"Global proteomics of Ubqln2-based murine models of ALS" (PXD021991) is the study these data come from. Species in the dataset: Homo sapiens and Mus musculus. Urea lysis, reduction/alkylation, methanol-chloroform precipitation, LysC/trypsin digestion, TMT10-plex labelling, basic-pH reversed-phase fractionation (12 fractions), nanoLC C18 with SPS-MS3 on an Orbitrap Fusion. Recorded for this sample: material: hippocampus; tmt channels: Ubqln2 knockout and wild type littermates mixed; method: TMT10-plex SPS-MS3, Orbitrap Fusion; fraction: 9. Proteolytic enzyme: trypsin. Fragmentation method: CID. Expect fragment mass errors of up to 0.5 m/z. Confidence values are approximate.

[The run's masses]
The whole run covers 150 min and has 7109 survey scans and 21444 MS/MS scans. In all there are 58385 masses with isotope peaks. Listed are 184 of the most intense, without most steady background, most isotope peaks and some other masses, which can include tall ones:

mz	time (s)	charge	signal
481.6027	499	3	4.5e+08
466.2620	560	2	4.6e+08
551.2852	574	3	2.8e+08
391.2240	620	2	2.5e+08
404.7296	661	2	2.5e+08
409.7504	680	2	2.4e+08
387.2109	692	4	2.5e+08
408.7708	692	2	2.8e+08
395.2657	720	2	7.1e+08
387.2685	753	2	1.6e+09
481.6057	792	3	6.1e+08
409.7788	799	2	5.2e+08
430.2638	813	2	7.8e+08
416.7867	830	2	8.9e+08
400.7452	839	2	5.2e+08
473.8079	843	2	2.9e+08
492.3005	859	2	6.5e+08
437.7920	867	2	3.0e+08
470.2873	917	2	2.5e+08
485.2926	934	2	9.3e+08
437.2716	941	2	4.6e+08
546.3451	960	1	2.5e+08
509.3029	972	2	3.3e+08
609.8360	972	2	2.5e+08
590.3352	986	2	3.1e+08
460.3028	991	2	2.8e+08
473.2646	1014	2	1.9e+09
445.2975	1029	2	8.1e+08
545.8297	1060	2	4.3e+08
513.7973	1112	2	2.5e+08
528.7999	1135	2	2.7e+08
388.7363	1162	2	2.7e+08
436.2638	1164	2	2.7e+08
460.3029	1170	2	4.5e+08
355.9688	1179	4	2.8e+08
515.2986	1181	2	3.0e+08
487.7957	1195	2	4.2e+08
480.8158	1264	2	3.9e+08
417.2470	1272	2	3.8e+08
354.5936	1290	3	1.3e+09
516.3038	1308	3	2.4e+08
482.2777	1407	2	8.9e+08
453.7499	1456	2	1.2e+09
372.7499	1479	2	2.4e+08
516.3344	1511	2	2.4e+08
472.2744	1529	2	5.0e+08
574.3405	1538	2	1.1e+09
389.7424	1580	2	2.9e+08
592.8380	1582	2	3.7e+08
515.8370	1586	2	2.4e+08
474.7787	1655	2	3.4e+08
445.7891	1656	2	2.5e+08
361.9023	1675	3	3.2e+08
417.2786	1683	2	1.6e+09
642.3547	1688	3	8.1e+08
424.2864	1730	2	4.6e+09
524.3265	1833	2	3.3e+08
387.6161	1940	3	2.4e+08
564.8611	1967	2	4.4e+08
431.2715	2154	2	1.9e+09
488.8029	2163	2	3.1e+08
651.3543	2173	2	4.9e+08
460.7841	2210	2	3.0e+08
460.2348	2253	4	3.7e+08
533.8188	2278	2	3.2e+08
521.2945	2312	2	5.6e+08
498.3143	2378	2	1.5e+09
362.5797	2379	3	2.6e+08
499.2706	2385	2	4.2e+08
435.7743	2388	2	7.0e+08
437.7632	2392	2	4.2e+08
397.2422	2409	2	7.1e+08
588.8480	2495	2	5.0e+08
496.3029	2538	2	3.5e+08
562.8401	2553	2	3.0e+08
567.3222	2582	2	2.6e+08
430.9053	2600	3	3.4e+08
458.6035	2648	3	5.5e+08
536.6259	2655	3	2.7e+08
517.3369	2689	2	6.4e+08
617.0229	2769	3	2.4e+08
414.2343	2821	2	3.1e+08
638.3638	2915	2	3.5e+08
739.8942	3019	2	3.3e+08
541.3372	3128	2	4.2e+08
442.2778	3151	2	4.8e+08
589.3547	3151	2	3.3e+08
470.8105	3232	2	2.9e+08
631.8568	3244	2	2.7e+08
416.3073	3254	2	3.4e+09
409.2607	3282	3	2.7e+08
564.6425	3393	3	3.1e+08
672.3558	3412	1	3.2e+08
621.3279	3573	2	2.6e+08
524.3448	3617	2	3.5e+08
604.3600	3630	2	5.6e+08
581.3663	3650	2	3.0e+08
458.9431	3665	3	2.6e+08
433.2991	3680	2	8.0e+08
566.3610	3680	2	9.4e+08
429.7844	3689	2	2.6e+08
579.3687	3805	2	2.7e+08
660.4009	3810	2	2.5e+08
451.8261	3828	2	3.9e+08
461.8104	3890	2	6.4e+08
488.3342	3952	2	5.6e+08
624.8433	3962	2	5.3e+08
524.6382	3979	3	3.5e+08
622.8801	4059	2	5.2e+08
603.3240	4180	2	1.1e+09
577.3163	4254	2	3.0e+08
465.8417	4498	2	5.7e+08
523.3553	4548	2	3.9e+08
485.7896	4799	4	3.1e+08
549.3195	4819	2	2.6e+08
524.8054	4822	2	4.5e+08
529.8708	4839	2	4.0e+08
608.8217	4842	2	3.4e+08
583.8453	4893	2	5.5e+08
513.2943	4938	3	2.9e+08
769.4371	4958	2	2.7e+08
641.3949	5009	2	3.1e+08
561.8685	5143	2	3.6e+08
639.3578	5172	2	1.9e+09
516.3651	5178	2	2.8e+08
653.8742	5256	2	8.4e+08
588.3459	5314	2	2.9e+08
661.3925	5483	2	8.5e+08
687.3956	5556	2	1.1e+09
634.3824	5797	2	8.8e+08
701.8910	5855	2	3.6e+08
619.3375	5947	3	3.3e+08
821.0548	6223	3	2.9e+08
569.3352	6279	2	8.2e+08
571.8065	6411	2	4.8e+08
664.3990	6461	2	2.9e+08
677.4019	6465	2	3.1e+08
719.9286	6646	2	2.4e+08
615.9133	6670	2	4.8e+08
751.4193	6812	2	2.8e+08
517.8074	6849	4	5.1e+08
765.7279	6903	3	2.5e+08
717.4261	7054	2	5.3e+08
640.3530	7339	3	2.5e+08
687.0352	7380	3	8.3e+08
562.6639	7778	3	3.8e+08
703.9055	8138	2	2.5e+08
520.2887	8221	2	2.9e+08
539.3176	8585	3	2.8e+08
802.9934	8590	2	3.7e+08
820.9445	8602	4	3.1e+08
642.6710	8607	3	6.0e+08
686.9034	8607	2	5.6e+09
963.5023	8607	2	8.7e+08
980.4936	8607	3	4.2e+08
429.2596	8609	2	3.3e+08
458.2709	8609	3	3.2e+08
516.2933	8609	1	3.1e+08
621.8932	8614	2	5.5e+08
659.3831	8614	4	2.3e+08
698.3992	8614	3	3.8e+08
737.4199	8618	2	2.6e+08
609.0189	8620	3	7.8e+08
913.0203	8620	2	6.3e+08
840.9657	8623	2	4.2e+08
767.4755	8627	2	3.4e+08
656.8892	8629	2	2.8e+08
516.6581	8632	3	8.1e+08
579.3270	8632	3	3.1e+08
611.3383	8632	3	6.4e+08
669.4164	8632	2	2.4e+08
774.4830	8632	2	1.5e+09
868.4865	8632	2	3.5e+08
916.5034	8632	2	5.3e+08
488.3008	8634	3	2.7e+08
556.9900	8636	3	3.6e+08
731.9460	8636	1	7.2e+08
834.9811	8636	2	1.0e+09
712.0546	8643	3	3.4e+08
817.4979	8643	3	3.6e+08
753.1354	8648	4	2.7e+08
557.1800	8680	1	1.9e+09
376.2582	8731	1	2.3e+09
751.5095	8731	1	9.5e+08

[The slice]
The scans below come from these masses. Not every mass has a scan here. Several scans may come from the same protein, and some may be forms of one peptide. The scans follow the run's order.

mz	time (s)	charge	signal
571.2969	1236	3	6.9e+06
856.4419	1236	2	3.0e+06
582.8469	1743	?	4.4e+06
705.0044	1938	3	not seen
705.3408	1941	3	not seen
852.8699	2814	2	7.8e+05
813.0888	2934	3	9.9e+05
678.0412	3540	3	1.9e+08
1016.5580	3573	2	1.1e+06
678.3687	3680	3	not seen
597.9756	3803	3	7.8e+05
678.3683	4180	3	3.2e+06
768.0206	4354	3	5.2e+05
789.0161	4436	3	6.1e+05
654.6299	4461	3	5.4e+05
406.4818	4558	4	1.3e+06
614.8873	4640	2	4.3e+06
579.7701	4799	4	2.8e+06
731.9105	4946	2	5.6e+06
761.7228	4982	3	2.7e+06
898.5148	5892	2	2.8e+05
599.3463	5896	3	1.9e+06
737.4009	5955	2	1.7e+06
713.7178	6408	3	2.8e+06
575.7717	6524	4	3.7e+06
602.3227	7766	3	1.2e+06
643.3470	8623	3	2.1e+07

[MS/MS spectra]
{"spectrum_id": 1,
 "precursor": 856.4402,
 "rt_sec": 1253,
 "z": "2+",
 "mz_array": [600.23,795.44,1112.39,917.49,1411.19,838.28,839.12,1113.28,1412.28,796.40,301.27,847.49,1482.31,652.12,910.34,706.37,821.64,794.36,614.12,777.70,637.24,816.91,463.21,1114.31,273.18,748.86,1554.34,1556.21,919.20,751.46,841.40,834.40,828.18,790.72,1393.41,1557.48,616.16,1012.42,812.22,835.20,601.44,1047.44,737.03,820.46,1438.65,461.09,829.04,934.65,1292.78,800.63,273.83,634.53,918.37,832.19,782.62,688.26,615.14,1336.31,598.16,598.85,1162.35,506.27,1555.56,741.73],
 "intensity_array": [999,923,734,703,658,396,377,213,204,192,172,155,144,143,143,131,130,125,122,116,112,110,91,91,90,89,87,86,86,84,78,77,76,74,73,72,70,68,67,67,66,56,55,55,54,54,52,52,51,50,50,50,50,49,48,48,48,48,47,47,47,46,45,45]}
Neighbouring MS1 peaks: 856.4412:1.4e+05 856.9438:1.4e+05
Peptide: (tmt)-APSDTTN(deam)GTSSSK(tmt)
Confidence: near certain
Identified fragments:
b4: 600.23
y6: 795.44
y9: 1112.39
b7: 917.49
y9 isotope: 1113.28
y6 isotope: 796.40
b1: 301.27
prec-H2O²⁺: 847.49
y7: 910.34
y12²⁺: 706.37
y10²⁺: 614.12
y4: 637.24
y2: 463.21
a1: 273.18
a9: 1047.44
b7 isotope: 918.37
b10: 1162.35
y8²⁺: 506.27

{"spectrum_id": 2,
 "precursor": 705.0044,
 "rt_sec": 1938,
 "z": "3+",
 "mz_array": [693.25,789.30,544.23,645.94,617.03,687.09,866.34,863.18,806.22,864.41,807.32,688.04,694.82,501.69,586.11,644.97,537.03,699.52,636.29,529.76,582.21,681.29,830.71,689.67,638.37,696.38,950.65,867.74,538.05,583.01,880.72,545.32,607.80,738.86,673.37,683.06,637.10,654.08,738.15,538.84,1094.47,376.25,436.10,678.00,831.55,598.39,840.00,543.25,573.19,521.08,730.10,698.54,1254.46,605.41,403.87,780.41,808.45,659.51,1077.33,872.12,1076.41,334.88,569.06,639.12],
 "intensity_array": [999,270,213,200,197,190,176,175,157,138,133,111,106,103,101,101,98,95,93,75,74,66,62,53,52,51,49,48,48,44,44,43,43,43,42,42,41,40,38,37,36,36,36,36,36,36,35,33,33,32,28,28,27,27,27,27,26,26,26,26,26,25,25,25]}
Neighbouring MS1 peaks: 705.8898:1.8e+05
Peptide: (tmt)-AELGSGSSTGSSGPATTTC(cam)R
Confidence: near certain
Identified fragments:
b16²⁺ or y7-NH3: 789.30
b5: 687.09
y8: 863.18
y7: 806.22
b5 isotope: 688.04
y4: 537.03
b15²⁺: 738.15
y3: 436.10
b3: 543.25
y11-NH3: 1077.33
b10: 1076.41
y2: 334.88

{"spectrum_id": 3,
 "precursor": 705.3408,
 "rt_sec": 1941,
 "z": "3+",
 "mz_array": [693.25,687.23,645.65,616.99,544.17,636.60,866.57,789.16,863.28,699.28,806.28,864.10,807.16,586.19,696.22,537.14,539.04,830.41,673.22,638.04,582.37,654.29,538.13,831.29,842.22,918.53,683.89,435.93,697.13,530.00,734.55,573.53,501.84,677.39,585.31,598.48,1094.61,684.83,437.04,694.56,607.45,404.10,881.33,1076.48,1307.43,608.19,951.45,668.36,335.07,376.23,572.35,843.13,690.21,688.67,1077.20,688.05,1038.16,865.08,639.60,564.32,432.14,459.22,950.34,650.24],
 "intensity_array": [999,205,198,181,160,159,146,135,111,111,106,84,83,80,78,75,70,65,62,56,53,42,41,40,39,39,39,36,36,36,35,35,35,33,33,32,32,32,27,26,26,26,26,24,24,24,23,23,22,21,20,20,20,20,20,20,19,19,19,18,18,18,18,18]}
Peptide: (tmt)-AELGSGSSTGSSGPATTTC(cam)R selected as M+1
Confidence: near certain
Identified fragments:
b5: 687.23
b13-H2O²⁺ or b13-NH3²⁺: 645.65
b16²⁺ or y7-NH3: 789.16
y8: 863.28
prec-H2O³⁺: 699.28
y7: 806.28
y4: 537.14
b17-H2O²⁺: 830.41
y5: 638.04
b13²⁺: 654.29
y18²⁺: 842.22
y3: 435.93
b10: 1076.48
b13: 1307.43
y2: 335.07
b5 isotope: 688.05
y9: 950.34

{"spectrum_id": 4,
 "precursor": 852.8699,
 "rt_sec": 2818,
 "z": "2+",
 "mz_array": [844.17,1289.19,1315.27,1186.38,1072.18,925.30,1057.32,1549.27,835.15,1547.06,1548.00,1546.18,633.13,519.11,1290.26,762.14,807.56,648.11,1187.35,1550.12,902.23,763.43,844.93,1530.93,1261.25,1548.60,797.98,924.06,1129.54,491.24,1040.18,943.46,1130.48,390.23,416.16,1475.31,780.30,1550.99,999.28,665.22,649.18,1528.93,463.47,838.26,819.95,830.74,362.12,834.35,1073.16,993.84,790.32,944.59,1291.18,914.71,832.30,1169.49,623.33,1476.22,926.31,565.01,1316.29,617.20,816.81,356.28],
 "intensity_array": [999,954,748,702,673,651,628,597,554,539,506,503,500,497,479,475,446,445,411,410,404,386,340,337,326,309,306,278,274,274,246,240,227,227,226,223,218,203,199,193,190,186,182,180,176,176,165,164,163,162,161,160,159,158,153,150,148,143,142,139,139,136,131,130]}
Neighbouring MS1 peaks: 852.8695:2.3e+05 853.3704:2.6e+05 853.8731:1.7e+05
Peptide: (tmt)-C(cam)EENYFGC(cam)PSGR
Confidence: near certain
Identified fragments:
y11: 1315.27
y10: 1186.38
b6: 1072.18
b5: 925.30
y9: 1057.32
y6: 633.13
b2: 519.11
b4: 762.14
b3: 648.11
y10 isotope: 1187.35
a2: 491.24
y4: 416.16
y7: 780.30
b3 isotope: 649.18
a1: 362.12
b6 isotope: 1073.16
b5 isotope: 926.31
y11 isotope: 1316.29

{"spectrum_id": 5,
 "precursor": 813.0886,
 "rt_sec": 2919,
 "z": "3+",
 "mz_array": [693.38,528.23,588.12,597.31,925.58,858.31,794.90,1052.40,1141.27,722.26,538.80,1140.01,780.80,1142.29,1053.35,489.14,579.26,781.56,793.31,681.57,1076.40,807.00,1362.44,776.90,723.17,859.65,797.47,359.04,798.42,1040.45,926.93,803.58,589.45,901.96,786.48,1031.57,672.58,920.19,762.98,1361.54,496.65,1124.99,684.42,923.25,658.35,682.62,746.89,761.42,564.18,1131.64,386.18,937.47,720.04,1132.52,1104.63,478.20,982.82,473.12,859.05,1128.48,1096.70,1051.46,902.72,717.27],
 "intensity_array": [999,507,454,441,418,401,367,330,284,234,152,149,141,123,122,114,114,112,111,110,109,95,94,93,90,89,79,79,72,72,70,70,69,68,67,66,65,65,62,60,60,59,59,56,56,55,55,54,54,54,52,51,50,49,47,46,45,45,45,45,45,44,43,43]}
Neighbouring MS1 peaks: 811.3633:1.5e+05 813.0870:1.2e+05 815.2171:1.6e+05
Peptide: (tmt)-ENDMK(tmt)PPDNTDSASTK(tmt)
Confidence: near certain
Identified fragments:
b8²⁺: 693.38
b3: 588.12
y13²⁺: 925.58
b11²⁺: 858.31
y8: 1052.40
y5: 722.26
b5²⁺: 538.80
y8 isotope: 1053.35
y11²⁺: 681.57
b5: 1076.40
prec-H2O³⁺: 807.00
y5 isotope: 723.17
y12²⁺: 859.65
b1: 359.04
b12²⁺: 901.96
y11: 1361.54
y3: 564.18
b13²⁺: 937.47
y14²⁺: 982.82
b2: 473.12

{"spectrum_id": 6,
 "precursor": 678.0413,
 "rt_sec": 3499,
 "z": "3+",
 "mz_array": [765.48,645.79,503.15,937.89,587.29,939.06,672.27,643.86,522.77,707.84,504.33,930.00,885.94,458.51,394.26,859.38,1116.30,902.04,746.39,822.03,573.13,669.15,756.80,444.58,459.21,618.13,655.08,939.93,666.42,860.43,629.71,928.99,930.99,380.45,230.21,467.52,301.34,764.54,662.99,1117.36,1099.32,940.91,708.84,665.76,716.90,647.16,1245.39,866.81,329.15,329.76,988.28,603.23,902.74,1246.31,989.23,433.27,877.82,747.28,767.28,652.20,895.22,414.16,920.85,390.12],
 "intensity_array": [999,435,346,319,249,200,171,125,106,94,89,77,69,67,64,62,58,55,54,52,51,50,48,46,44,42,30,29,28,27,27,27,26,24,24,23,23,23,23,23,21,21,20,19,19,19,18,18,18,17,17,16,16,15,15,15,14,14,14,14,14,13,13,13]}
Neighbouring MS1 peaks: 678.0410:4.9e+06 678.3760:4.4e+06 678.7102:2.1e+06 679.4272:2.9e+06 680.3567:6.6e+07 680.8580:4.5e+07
Peptide: (tmt)-AK(tmt)EEQELQDIQSR
Confidence: near certain
Identified fragments:
b9²⁺: 765.48
y4: 503.15
b6²⁺: 587.29
prec-H2O³⁺: 672.27
b7²⁺: 643.86
b5²⁺: 522.77
b8²⁺: 707.84
y4 isotope: 504.33
b11²⁺: 885.94
b3²⁺: 394.26
y7: 859.38
y9: 1116.30
y6: 746.39
b10²⁺: 822.03
y5: 618.13
y7 isotope: 860.43
y9 isotope: 1117.36
y6 isotope: 747.28

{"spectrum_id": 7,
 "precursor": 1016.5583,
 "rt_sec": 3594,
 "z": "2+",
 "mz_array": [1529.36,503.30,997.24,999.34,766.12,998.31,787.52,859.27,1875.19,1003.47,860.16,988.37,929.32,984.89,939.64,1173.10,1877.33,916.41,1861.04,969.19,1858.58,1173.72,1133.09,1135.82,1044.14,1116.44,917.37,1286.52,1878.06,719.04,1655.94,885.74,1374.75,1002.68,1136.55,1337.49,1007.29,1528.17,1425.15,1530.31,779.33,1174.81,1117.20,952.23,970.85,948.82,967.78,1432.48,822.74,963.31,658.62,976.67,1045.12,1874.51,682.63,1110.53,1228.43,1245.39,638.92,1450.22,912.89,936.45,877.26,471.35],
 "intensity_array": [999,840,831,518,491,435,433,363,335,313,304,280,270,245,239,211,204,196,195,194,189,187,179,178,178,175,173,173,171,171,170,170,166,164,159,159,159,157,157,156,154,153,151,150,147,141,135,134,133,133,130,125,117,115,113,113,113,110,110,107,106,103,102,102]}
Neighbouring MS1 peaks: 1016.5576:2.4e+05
The same neutral mass as scan 6, in a different charge state, but 2 min later. Recurring here: that scan's y4, y7 and y9.
Peptide: (tmt)-AK(tmt)EEQELQDIQSR
Confidence: near certain
Identified fragments:
y4: 503.30
b3: 787.52
y7: 859.27
y8: 988.37
b4: 916.41
b6: 1173.72
y9: 1116.44
b7: 1286.52
y11: 1374.75
prec-H2O²⁺: 1007.29
b6 isotope: 1174.81
y10-NH3: 1228.43
y10: 1245.39

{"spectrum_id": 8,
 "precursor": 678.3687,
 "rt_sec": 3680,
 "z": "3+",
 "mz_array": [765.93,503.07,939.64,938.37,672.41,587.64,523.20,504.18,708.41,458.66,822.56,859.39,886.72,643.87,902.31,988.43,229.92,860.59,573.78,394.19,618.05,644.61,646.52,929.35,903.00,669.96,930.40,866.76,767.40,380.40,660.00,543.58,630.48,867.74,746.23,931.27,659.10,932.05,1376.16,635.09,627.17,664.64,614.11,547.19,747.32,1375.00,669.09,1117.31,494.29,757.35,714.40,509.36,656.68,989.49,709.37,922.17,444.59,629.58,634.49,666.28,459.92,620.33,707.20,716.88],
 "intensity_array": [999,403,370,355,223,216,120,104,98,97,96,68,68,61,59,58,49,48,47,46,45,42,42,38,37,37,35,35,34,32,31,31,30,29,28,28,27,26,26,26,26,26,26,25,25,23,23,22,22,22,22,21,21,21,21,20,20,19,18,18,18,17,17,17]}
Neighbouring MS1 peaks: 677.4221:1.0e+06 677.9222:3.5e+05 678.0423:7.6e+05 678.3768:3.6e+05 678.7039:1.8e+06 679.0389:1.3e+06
Relative to scan 6, the neutral mass is about 0.98 Da heavier. The peaks in common include scan 6's b3²⁺, b5²⁺, b6²⁺, b9²⁺, y4, y6 and y7.
Peptide: (tmt)-AK(tmt)EEQ(deam)ELQDIQSR
Confidence: toss-up
Also possible: (tmt)-AK(tmt)EEQELQ(deam)DIQSR (toss-up)
Identified fragments for the first candidate:
b9²⁺: 765.93
y4: 503.07
prec-H2O³⁺: 672.41
b6²⁺: 587.64
b5²⁺: 523.20
y4 isotope: 504.18
b8²⁺: 708.41
b4²⁺: 458.66
b10²⁺: 822.56
y7: 859.39
y8: 988.43
y7 isotope: 860.59
b3²⁺: 394.19
y12²⁺: 866.76
a2: 630.48
y6: 746.23
y9: 1117.31
y8 isotope: 989.49

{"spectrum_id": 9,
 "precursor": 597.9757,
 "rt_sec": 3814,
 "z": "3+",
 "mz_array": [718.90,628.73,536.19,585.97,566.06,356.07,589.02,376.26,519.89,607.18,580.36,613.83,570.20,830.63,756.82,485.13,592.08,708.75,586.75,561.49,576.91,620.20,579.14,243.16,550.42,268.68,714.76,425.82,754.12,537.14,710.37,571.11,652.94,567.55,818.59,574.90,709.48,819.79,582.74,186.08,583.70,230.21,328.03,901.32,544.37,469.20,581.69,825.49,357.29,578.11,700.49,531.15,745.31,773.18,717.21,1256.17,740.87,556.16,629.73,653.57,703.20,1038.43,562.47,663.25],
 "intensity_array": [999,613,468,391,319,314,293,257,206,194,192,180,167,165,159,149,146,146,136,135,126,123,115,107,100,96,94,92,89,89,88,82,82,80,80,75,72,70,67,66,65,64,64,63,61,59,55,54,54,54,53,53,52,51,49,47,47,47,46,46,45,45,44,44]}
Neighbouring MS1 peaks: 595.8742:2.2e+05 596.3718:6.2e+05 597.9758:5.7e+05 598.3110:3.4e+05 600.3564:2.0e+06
Peptide: NAGLPLSTTSNEAC(cam)K(tmt)
Confidence: near certain
Identified fragments:
y11²⁺: 718.90
b13²⁺: 628.73
y2: 536.19
b6: 566.06
b4: 356.07
y1: 376.26
y7²⁺ or b11-H2O²⁺: 519.89
y3: 607.18
y9²⁺: 613.83
y8²⁺: 570.20
prec-H2O³⁺: 592.08
b14²⁺: 708.75
b3: 243.16
y2²⁺: 268.68
y5²⁺: 425.82
b8: 754.12
y2 isotope: 537.14
b2: 186.08
y6²⁺: 469.20

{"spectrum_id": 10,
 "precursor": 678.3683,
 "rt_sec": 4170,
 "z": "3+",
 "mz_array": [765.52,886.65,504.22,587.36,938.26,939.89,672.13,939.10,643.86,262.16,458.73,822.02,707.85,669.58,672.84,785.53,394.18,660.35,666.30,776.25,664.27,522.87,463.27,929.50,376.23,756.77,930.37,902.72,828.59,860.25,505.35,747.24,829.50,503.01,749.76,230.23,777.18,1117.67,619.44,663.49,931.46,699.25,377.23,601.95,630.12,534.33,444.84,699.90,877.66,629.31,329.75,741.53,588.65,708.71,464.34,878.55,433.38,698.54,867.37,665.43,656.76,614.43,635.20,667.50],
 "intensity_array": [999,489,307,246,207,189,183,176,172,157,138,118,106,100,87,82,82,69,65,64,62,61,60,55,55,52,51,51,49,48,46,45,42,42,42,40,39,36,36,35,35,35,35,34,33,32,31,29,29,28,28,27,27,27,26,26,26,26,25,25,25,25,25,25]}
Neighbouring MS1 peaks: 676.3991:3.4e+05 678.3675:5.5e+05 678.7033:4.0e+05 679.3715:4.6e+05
Against scan 6, this peptide measures about 0.98 Da heavier. Shared peaks include scan 6's b3²⁺, b6²⁺, b7²⁺, b8²⁺, b9²⁺ and b10²⁺.
Peptide: (tmt)-AK(tmt)EEQELQDIQ(deam)SR
Confidence: near certain
Identified fragments:
b9²⁺: 765.52
b11²⁺: 886.65
y4: 504.22
b6²⁺: 587.36
b7²⁺: 643.86
y2: 262.16
b4²⁺: 458.73
b10²⁺: 822.02
b8²⁺: 707.85
b3²⁺: 394.18
y4 isotope: 505.35
y6: 747.24
y9: 1117.67
y5: 619.44

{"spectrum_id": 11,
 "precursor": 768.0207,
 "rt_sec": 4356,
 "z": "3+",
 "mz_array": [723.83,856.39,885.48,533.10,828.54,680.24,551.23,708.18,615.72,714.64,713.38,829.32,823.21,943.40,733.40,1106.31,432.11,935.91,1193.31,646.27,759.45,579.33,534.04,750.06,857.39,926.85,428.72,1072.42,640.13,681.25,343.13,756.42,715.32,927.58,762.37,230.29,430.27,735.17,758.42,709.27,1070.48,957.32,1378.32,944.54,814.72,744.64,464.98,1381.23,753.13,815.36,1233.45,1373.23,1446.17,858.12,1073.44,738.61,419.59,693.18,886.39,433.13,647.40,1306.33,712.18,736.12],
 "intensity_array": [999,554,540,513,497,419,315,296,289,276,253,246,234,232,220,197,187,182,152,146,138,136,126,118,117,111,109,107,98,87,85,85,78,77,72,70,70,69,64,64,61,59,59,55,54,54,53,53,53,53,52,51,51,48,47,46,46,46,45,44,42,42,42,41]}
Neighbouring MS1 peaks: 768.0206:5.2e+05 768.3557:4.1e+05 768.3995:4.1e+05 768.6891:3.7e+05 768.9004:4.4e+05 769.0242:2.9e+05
Peptide: (tmt)-IC(cam)HC(cam)EGDEESPLITPC(cam)R
Confidence: near certain
Identified fragments:
b10²⁺: 723.83
y7: 856.39
b13²⁺: 885.48
y4: 533.10
b12²⁺: 828.54
b9²⁺: 680.24
b7²⁺: 551.23
b8²⁺: 615.72
b10-H2O²⁺: 714.64
y8: 943.40
y3: 432.11
b14²⁺: 935.91
y5: 646.27
y6: 759.45
y4 isotope: 534.04
y7 isotope: 857.39
b14-H2O²⁺: 926.85
y7²⁺: 428.72
y9: 1072.42
b3: 640.13
b1: 343.13
y8 isotope: 944.54
y3 isotope: 433.13
y5 isotope: 647.40

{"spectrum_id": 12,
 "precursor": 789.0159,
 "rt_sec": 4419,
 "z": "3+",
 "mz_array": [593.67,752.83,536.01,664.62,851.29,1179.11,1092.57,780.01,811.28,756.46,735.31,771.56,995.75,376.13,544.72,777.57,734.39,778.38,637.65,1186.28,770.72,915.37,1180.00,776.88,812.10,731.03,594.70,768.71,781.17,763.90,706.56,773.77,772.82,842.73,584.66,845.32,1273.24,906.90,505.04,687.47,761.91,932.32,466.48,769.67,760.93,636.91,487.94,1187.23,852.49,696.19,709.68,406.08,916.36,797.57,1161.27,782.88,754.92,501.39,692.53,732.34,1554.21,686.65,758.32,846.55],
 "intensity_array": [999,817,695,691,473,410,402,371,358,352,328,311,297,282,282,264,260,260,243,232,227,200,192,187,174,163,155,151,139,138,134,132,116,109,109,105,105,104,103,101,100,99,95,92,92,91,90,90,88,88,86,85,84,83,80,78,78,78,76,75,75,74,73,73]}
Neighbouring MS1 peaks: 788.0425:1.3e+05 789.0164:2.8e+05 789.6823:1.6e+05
Peptide: (tmt)-DC(cam)PENSC(cam)SPDYFQC(cam)K(tmt)
Confidence: near certain
Identified fragments:
y7²⁺: 593.67
y2: 536.01
b12²⁺: 851.29
b8: 1179.11
y4: 811.28
b14²⁺: 995.75
y1: 376.13
b11²⁺: 777.57
y8²⁺: 637.65
y7: 1186.28
b13²⁺ or b6-NH3: 915.37
b8 isotope: 1180.00
y4 isotope: 812.10
b4: 731.03
b11-H2O²⁺: 768.71
y7-H2O²⁺: 584.66
b5: 845.32
b2: 505.04
b6: 932.32
y10²⁺: 760.93
y7 isotope: 1187.23
b10²⁺: 696.19
y4²⁺: 406.08
b8-H2O: 1161.27
prec-H2O³⁺: 782.88

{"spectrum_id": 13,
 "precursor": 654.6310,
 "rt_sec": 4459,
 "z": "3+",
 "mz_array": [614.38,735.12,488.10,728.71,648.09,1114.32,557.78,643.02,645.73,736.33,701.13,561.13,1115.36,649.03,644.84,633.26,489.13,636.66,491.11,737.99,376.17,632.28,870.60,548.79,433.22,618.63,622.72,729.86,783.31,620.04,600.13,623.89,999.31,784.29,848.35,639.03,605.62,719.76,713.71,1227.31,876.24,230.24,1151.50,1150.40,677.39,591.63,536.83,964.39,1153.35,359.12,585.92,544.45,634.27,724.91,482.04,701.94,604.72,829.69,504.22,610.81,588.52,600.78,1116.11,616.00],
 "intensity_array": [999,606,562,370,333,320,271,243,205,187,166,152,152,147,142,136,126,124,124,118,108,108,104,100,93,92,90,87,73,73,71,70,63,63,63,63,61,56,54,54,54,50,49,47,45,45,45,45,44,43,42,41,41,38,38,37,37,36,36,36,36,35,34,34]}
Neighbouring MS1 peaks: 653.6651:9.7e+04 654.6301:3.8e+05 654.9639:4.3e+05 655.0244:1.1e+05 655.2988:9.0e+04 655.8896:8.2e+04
Peptide: (tmt)-FNYESEDISC(cam)PSER
Confidence: near certain
Identified fragments:
b8²⁺: 614.38
y6: 735.12
y4: 488.10
b10-H2O²⁺: 728.71
y5: 648.09
b7: 1114.32
b7²⁺: 557.78
y11-H2O²⁺: 645.73
b7 isotope: 1115.36
y5 isotope: 649.03
y4 isotope: 489.13
b2: 491.11
b10²⁺: 737.99
b7-H2O²⁺: 548.79
b4: 783.31
b6: 999.31
y7: 848.35
b8: 1227.31
y8²⁺: 482.04
b12²⁺: 829.69

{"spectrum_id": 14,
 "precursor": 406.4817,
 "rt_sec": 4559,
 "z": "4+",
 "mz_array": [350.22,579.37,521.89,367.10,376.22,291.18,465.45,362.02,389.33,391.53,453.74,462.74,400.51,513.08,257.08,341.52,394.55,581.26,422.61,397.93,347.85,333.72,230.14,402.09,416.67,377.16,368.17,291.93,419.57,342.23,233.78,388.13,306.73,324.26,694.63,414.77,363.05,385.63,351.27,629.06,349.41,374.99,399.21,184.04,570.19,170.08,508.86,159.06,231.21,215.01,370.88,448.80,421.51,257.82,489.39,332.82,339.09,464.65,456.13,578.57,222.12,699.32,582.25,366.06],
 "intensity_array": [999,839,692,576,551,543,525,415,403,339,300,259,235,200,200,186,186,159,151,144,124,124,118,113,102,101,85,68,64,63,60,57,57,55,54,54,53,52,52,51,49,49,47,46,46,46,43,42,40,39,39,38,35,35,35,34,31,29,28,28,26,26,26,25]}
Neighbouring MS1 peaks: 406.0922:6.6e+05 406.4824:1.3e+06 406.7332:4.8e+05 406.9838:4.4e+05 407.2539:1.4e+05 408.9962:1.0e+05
Peptide: (tmt)-HVDITEWHK(tmt)
Confidence: near certain
Identified fragments:
y3²⁺: 350.22
y7²⁺: 579.37
y6²⁺: 521.89
b1: 367.10
y1: 376.22
b3²⁺: 291.18
y5²⁺: 465.45
b5-H2O²⁺: 389.33
b6-H2O²⁺: 453.74
b6²⁺: 462.74
y2²⁺: 257.08
b3: 581.26
b4²⁺: 347.85
prec-H2O⁴⁺: 402.09
b8³⁺: 416.67
y1 isotope: 377.16
b1 isotope: 368.17
y4²⁺: 414.77
immonium W: 159.06
y3: 699.32
b3 isotope: 582.25

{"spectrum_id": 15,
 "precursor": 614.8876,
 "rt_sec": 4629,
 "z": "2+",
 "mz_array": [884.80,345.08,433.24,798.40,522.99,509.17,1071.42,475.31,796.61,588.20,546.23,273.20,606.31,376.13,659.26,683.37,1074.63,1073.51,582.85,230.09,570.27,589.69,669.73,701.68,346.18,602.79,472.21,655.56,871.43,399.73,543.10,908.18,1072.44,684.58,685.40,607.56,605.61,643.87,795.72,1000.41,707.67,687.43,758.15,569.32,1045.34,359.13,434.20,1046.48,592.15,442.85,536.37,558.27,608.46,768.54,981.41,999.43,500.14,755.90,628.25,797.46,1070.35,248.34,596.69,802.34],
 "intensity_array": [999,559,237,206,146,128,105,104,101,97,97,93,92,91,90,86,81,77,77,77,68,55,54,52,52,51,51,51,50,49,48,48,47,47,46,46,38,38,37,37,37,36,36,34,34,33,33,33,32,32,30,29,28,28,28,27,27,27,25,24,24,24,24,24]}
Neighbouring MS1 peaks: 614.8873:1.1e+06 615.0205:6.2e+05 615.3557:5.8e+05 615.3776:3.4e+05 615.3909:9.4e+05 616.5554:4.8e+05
Peptide: (tmt)-DPQLLGK(tmt)
Confidence: very likely
Identified fragments:
y6: 884.80
b1: 345.08
y2: 433.24
b5: 796.61
y3: 546.23
y1: 376.13
y4: 659.26
b4: 683.37
b3: 570.27
y1-NH3: 359.13
y2 isotope: 434.20
b5 isotope: 797.46

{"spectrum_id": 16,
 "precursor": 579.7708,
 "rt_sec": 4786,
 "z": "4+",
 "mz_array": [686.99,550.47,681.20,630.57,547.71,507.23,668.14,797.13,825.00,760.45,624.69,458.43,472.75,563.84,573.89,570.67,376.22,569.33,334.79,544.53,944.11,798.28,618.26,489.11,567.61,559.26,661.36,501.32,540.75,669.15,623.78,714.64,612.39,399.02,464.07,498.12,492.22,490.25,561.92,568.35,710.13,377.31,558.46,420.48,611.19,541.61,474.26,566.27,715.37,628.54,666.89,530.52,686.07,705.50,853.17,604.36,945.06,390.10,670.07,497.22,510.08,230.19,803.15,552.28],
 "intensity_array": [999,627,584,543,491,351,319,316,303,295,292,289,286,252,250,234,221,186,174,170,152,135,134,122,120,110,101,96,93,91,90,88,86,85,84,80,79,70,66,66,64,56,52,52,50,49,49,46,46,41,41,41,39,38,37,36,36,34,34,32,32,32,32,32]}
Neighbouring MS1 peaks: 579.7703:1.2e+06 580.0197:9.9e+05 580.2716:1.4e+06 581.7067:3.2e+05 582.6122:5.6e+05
Peptide: (tmt)-THNSALEYNIFEGM(ox)EC(cam)R
Confidence: near certain
Identified fragments:
b10²⁺: 686.99
b9²⁺: 630.57
y5: 668.14
y6: 797.13
b12²⁺: 825.00
b11²⁺: 760.45
y7²⁺: 472.75
y2 or y5²⁺: 334.79
y7: 944.11
y6 isotope: 798.28
y6²⁺: 399.02
y3: 464.07
y4: 611.19
y7 isotope: 945.06

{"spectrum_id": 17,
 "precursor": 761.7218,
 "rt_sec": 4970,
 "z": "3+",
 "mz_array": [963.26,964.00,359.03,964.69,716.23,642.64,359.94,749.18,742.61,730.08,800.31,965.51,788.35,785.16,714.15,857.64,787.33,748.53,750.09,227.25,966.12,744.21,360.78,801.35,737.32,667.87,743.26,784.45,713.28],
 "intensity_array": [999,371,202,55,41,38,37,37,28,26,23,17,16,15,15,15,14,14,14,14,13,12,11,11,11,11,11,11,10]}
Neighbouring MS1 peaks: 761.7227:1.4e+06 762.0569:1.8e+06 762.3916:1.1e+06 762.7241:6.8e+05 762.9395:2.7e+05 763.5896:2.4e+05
Peptide: (tmt)-EAPLC(cam)PPAEC(cam)AAAK(tmt)PEN
Confidence: very likely
Identified fragments:
y16²⁺ or b14²⁺: 963.26
y3: 359.03
y4: 716.23
y3 isotope: 359.94
b12²⁺: 749.18
y12²⁺: 742.61
b5: 800.31
b5 isotope: 801.35

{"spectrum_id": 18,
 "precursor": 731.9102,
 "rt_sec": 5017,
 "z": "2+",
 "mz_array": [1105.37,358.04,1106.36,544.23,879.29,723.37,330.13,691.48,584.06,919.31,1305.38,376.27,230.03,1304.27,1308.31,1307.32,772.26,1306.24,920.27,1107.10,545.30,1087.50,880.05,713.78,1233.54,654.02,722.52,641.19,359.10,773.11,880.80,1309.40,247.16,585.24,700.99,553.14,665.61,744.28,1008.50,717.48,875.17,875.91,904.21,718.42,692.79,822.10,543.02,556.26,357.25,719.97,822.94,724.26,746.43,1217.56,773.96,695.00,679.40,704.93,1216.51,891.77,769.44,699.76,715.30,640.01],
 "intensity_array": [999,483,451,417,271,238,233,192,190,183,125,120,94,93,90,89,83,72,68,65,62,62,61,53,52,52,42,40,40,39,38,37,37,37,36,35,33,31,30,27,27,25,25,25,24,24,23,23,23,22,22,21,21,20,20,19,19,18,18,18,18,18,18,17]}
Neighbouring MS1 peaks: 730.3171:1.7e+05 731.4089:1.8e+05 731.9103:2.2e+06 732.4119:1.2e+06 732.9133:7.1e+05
Peptide: (tmt)-QPEGMFPAK(tmt)
Confidence: near certain
Identified fragments:
y8: 1105.37
b1: 358.04
y8 isotope: 1106.36
y3: 544.23
y6: 879.29
a1: 330.13
y4: 691.48
b3: 584.06
b6: 919.31
y1: 376.27
b5: 772.26
b6 isotope: 920.27
y3 isotope: 545.30
b4: 641.19
b5 isotope: 773.11
b3 isotope: 585.24
y8²⁺: 553.14
a5: 744.28
y7: 1008.50
a3: 556.26

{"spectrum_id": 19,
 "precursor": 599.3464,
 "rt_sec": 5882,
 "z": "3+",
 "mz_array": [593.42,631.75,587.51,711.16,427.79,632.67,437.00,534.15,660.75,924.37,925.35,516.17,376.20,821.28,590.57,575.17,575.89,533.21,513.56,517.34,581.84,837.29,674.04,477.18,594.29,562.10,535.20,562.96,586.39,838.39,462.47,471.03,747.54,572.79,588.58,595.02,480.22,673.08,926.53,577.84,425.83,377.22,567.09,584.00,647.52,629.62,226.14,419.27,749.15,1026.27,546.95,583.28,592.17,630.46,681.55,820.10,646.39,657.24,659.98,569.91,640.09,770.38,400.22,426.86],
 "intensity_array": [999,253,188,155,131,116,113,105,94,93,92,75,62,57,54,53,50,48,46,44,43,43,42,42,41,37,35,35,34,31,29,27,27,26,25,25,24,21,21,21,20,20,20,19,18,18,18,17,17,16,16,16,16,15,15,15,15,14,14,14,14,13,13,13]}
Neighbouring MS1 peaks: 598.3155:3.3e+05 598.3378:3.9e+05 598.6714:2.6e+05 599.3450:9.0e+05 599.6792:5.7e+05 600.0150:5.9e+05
Peptide: (tmt)-TTELYSPQLGTK(tmt)
Confidence: near certain
Identified fragments:
prec-H2O³⁺: 593.42
b9²⁺: 631.75
b11²⁺: 711.16
y6-H2O²⁺: 427.79
y6²⁺: 437.00
y3: 534.15
b10²⁺: 660.75
b6: 924.37
y3-H2O: 516.17
y1: 376.20
b8²⁺: 575.17
a3: 533.21
b5: 837.29
y2: 477.18
y3 isotope: 535.20
y7²⁺: 480.22
y1 isotope: 377.22

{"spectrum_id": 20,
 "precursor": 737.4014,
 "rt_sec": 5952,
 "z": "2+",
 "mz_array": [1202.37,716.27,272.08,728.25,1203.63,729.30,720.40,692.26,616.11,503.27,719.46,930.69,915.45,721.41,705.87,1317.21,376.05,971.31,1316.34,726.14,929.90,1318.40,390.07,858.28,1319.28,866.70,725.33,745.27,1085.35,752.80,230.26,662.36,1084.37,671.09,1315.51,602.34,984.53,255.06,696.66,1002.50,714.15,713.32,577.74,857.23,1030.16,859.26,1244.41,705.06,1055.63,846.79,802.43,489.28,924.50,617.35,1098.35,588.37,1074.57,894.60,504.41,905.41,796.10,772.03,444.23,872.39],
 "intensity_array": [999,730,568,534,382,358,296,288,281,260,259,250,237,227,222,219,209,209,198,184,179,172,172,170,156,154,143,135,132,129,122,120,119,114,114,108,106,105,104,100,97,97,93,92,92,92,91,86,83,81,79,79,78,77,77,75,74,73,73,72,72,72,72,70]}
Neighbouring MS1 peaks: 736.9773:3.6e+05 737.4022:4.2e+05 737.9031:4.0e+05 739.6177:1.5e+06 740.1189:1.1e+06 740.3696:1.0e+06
Peptide: (tmt)-C(cam)LIEGLSAEPR
Confidence: near certain
Identified fragments:
b9: 1202.37
y2: 272.08
prec-H2O²⁺: 728.25
y7: 729.30
b3: 616.11
b2: 503.27
b6: 915.45
y9: 971.31
b1: 390.07
y8: 858.28
b4: 745.27
y10: 1084.37
y2-NH3: 255.06
b7: 1002.50
y8 isotope: 859.26
b5: 802.43
a3: 588.37
b2 isotope: 504.41

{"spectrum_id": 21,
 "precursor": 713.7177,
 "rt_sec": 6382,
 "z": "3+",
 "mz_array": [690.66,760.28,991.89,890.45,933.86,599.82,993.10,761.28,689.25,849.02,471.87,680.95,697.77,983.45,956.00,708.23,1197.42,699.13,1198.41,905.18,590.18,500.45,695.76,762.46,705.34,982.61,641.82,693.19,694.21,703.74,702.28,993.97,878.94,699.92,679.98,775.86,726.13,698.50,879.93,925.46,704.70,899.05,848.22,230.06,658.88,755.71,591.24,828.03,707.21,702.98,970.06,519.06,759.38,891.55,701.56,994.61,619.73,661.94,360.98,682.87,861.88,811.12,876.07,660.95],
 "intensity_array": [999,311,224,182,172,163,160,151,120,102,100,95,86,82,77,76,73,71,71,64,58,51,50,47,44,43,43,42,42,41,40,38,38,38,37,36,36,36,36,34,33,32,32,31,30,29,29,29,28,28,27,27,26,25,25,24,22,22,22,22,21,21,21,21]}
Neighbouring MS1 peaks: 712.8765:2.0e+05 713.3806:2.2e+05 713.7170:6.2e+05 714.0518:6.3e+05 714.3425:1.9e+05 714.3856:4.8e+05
Peptide: (tmt)-MGTAVPRPPQDMGQLGVR
Confidence: near certain
Identified fragments:
b11²⁺: 690.66
y7: 760.28
y17²⁺: 890.45
b16²⁺: 933.86
y7 isotope: 761.28
b5: 689.25
b7²⁺: 471.87
b17²⁺: 983.45
y11: 1197.42
b4: 590.18
b4 isotope: 591.24
b3: 519.06
b1: 360.98

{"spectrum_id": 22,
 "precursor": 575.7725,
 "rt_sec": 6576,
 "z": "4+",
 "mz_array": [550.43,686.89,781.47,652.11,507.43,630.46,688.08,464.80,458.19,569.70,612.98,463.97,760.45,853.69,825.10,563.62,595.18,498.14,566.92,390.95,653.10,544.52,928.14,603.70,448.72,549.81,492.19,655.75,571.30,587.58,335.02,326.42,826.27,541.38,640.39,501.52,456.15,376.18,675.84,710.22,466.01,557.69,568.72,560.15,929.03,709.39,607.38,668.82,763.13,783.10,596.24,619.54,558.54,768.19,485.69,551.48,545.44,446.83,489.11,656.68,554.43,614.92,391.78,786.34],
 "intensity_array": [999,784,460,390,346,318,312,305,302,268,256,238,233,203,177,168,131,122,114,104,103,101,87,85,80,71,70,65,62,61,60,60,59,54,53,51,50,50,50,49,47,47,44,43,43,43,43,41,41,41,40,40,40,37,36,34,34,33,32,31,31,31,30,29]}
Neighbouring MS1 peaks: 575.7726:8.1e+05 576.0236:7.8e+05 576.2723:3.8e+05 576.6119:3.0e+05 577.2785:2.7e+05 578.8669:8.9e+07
Compared with scan 16, this peptide measures about 15.99 Da lighter. The peaks in common include that scan's b9²⁺, b10²⁺, b11²⁺, b12²⁺ and y3. Moved by the same mass, divided by the ion's charge: scan 16's y4 to 595.18, y5 to 652.11, y7 to 928.14, y7²⁺ to 464.80.
Peptide: (tmt)-THNSALEYNIFEGMEC(cam)R
Confidence: near certain
Identified fragments:
b10²⁺: 686.89
y5: 652.11
b9²⁺: 630.46
y7²⁺: 464.80
y3: 463.97
b11²⁺: 760.45
b13²⁺: 853.69
b12²⁺: 825.10
y4: 595.18
y5 isotope: 653.10
y7: 928.14
y2: 335.02
y7 isotope: 929.03
y4 isotope: 596.24

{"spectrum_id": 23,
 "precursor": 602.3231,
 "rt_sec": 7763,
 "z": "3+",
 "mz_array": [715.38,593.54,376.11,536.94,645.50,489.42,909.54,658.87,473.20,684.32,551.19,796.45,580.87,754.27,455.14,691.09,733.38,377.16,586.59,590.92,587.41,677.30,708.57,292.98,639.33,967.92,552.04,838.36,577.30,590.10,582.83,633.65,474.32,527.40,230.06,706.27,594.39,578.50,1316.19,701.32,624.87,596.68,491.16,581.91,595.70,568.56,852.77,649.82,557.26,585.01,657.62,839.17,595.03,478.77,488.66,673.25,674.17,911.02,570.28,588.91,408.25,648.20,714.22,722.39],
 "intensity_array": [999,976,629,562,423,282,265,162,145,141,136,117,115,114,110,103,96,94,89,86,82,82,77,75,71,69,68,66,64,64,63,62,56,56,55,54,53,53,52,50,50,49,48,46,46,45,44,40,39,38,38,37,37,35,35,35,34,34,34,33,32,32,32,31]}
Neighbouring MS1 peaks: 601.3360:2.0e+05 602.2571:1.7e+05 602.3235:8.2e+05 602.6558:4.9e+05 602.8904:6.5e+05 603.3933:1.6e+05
Peptide: (tmt)-TC(cam)SIFAYEDIK(tmt)
Confidence: near certain
Identified fragments:
b10²⁺: 715.38
y1: 376.11
b7²⁺: 536.94
y2: 489.42
b6: 909.54
b9²⁺: 658.87
b2-H2O: 473.20
b6²⁺: 455.14
b4: 691.09
y4: 733.38
y1 isotope: 377.16
b5: 838.36
b2-H2O isotope: 474.32
b2: 491.16
b5 isotope: 839.17
b4-H2O: 673.25

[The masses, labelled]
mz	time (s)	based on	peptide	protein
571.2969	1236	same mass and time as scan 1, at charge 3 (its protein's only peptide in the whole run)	(tmt)-APSDTTN(deam)GTSSSK(tmt)	Mark4 (rests on one peptide)
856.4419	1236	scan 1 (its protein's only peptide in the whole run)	(tmt)-APSDTTN(deam)GTSSSK(tmt)	Mark4 (rests on one peptide)
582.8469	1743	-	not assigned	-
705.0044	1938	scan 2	(tmt)-AELGSGSSTGSSGPATTTC(cam)R	Pde8b
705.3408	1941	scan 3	(tmt)-AELGSGSSTGSSGPATTTC(cam)R selected as M+1	Pde8b
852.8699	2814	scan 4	(tmt)-C(cam)EENYFGC(cam)PSGR	Lrp1b
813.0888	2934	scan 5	(tmt)-ENDMK(tmt)PPDNTDSASTK(tmt)	Gprin1
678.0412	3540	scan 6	(tmt)-AK(tmt)EEQELQDIQSR	Gpm6b
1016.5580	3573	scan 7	(tmt)-AK(tmt)EEQELQDIQSR	Gpm6b
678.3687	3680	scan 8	(tmt)-AK(tmt)EEQ(deam)ELQDIQSR (site uncertain)	Gpm6b
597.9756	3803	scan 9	NAGLPLSTTSNEAC(cam)K(tmt)	Ttc38
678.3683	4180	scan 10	(tmt)-AK(tmt)EEQELQDIQ(deam)SR	Gpm6b
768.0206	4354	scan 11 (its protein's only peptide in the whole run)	(tmt)-IC(cam)HC(cam)EGDEESPLITPC(cam)R	Marchf1 (rests on one peptide)
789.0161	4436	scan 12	(tmt)-DC(cam)PENSC(cam)SPDYFQC(cam)K(tmt)	Lrp1b
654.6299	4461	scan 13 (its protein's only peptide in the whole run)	(tmt)-FNYESEDISC(cam)PSER	Ano6 (rests on one peptide)
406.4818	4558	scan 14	(tmt)-HVDITEWHK(tmt)	Dpysl2
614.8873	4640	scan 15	(tmt)-DPQLLGK(tmt)	Gprin1 (or a close relative)
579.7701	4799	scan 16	(tmt)-THNSALEYNIFEGM(ox)EC(cam)R	Dpysl2
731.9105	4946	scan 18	(tmt)-QPEGMFPAK(tmt)	Gprin1
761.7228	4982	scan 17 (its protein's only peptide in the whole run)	(tmt)-EAPLC(cam)PPAEC(cam)AAAK(tmt)PEN	Custos (rests on one peptide)
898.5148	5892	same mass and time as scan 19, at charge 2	(tmt)-TTELYSPQLGTK(tmt)	Pde8b
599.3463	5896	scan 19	(tmt)-TTELYSPQLGTK(tmt)	Pde8b
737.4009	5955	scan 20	(tmt)-C(cam)LIEGLSAEPR	Kpnb1
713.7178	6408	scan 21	(tmt)-MGTAVPRPPQDMGQLGVR	Sf3b2
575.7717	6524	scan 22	(tmt)-THNSALEYNIFEGMEC(cam)R	Dpysl2
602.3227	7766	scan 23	(tmt)-TC(cam)SIFAYEDIK(tmt)	Wdfy3
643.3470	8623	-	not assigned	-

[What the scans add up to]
- Scans 2, 3 and 19: 2 peptides of High affinity cAMP-specific and IBMX-insensitive 3',5'-cyclic phosphodiesterase 8B (Pde8b, E9Q4S1). These scans cover residues 72-91 and 464-475 of its 865 residues.
- Scans 4 and 12: 2 peptides of Low-density lipoprotein receptor-related protein 1B (Lrp1b, Q9JI18). These scans cover residues 2682-2693 and 3430-3444 of its 4599 residues.
- Scans 5, 15 and 18: 3 peptides of G protein-regulated inducer of neurite outgrowth 1 (Gprin1, Q3UNH4). These scans cover residues 230-245, 304-310 and 334-342 of its 932 residues. 1 of the peptides could also come from a close relative.
- Scans 14, 16 and 22: 2 peptides of Dihydropyrimidinase-related protein 2 (Dpysl2, A0AAQ4VMY7). These scans cover residues 239-247 and 525-541 of its 673 residues.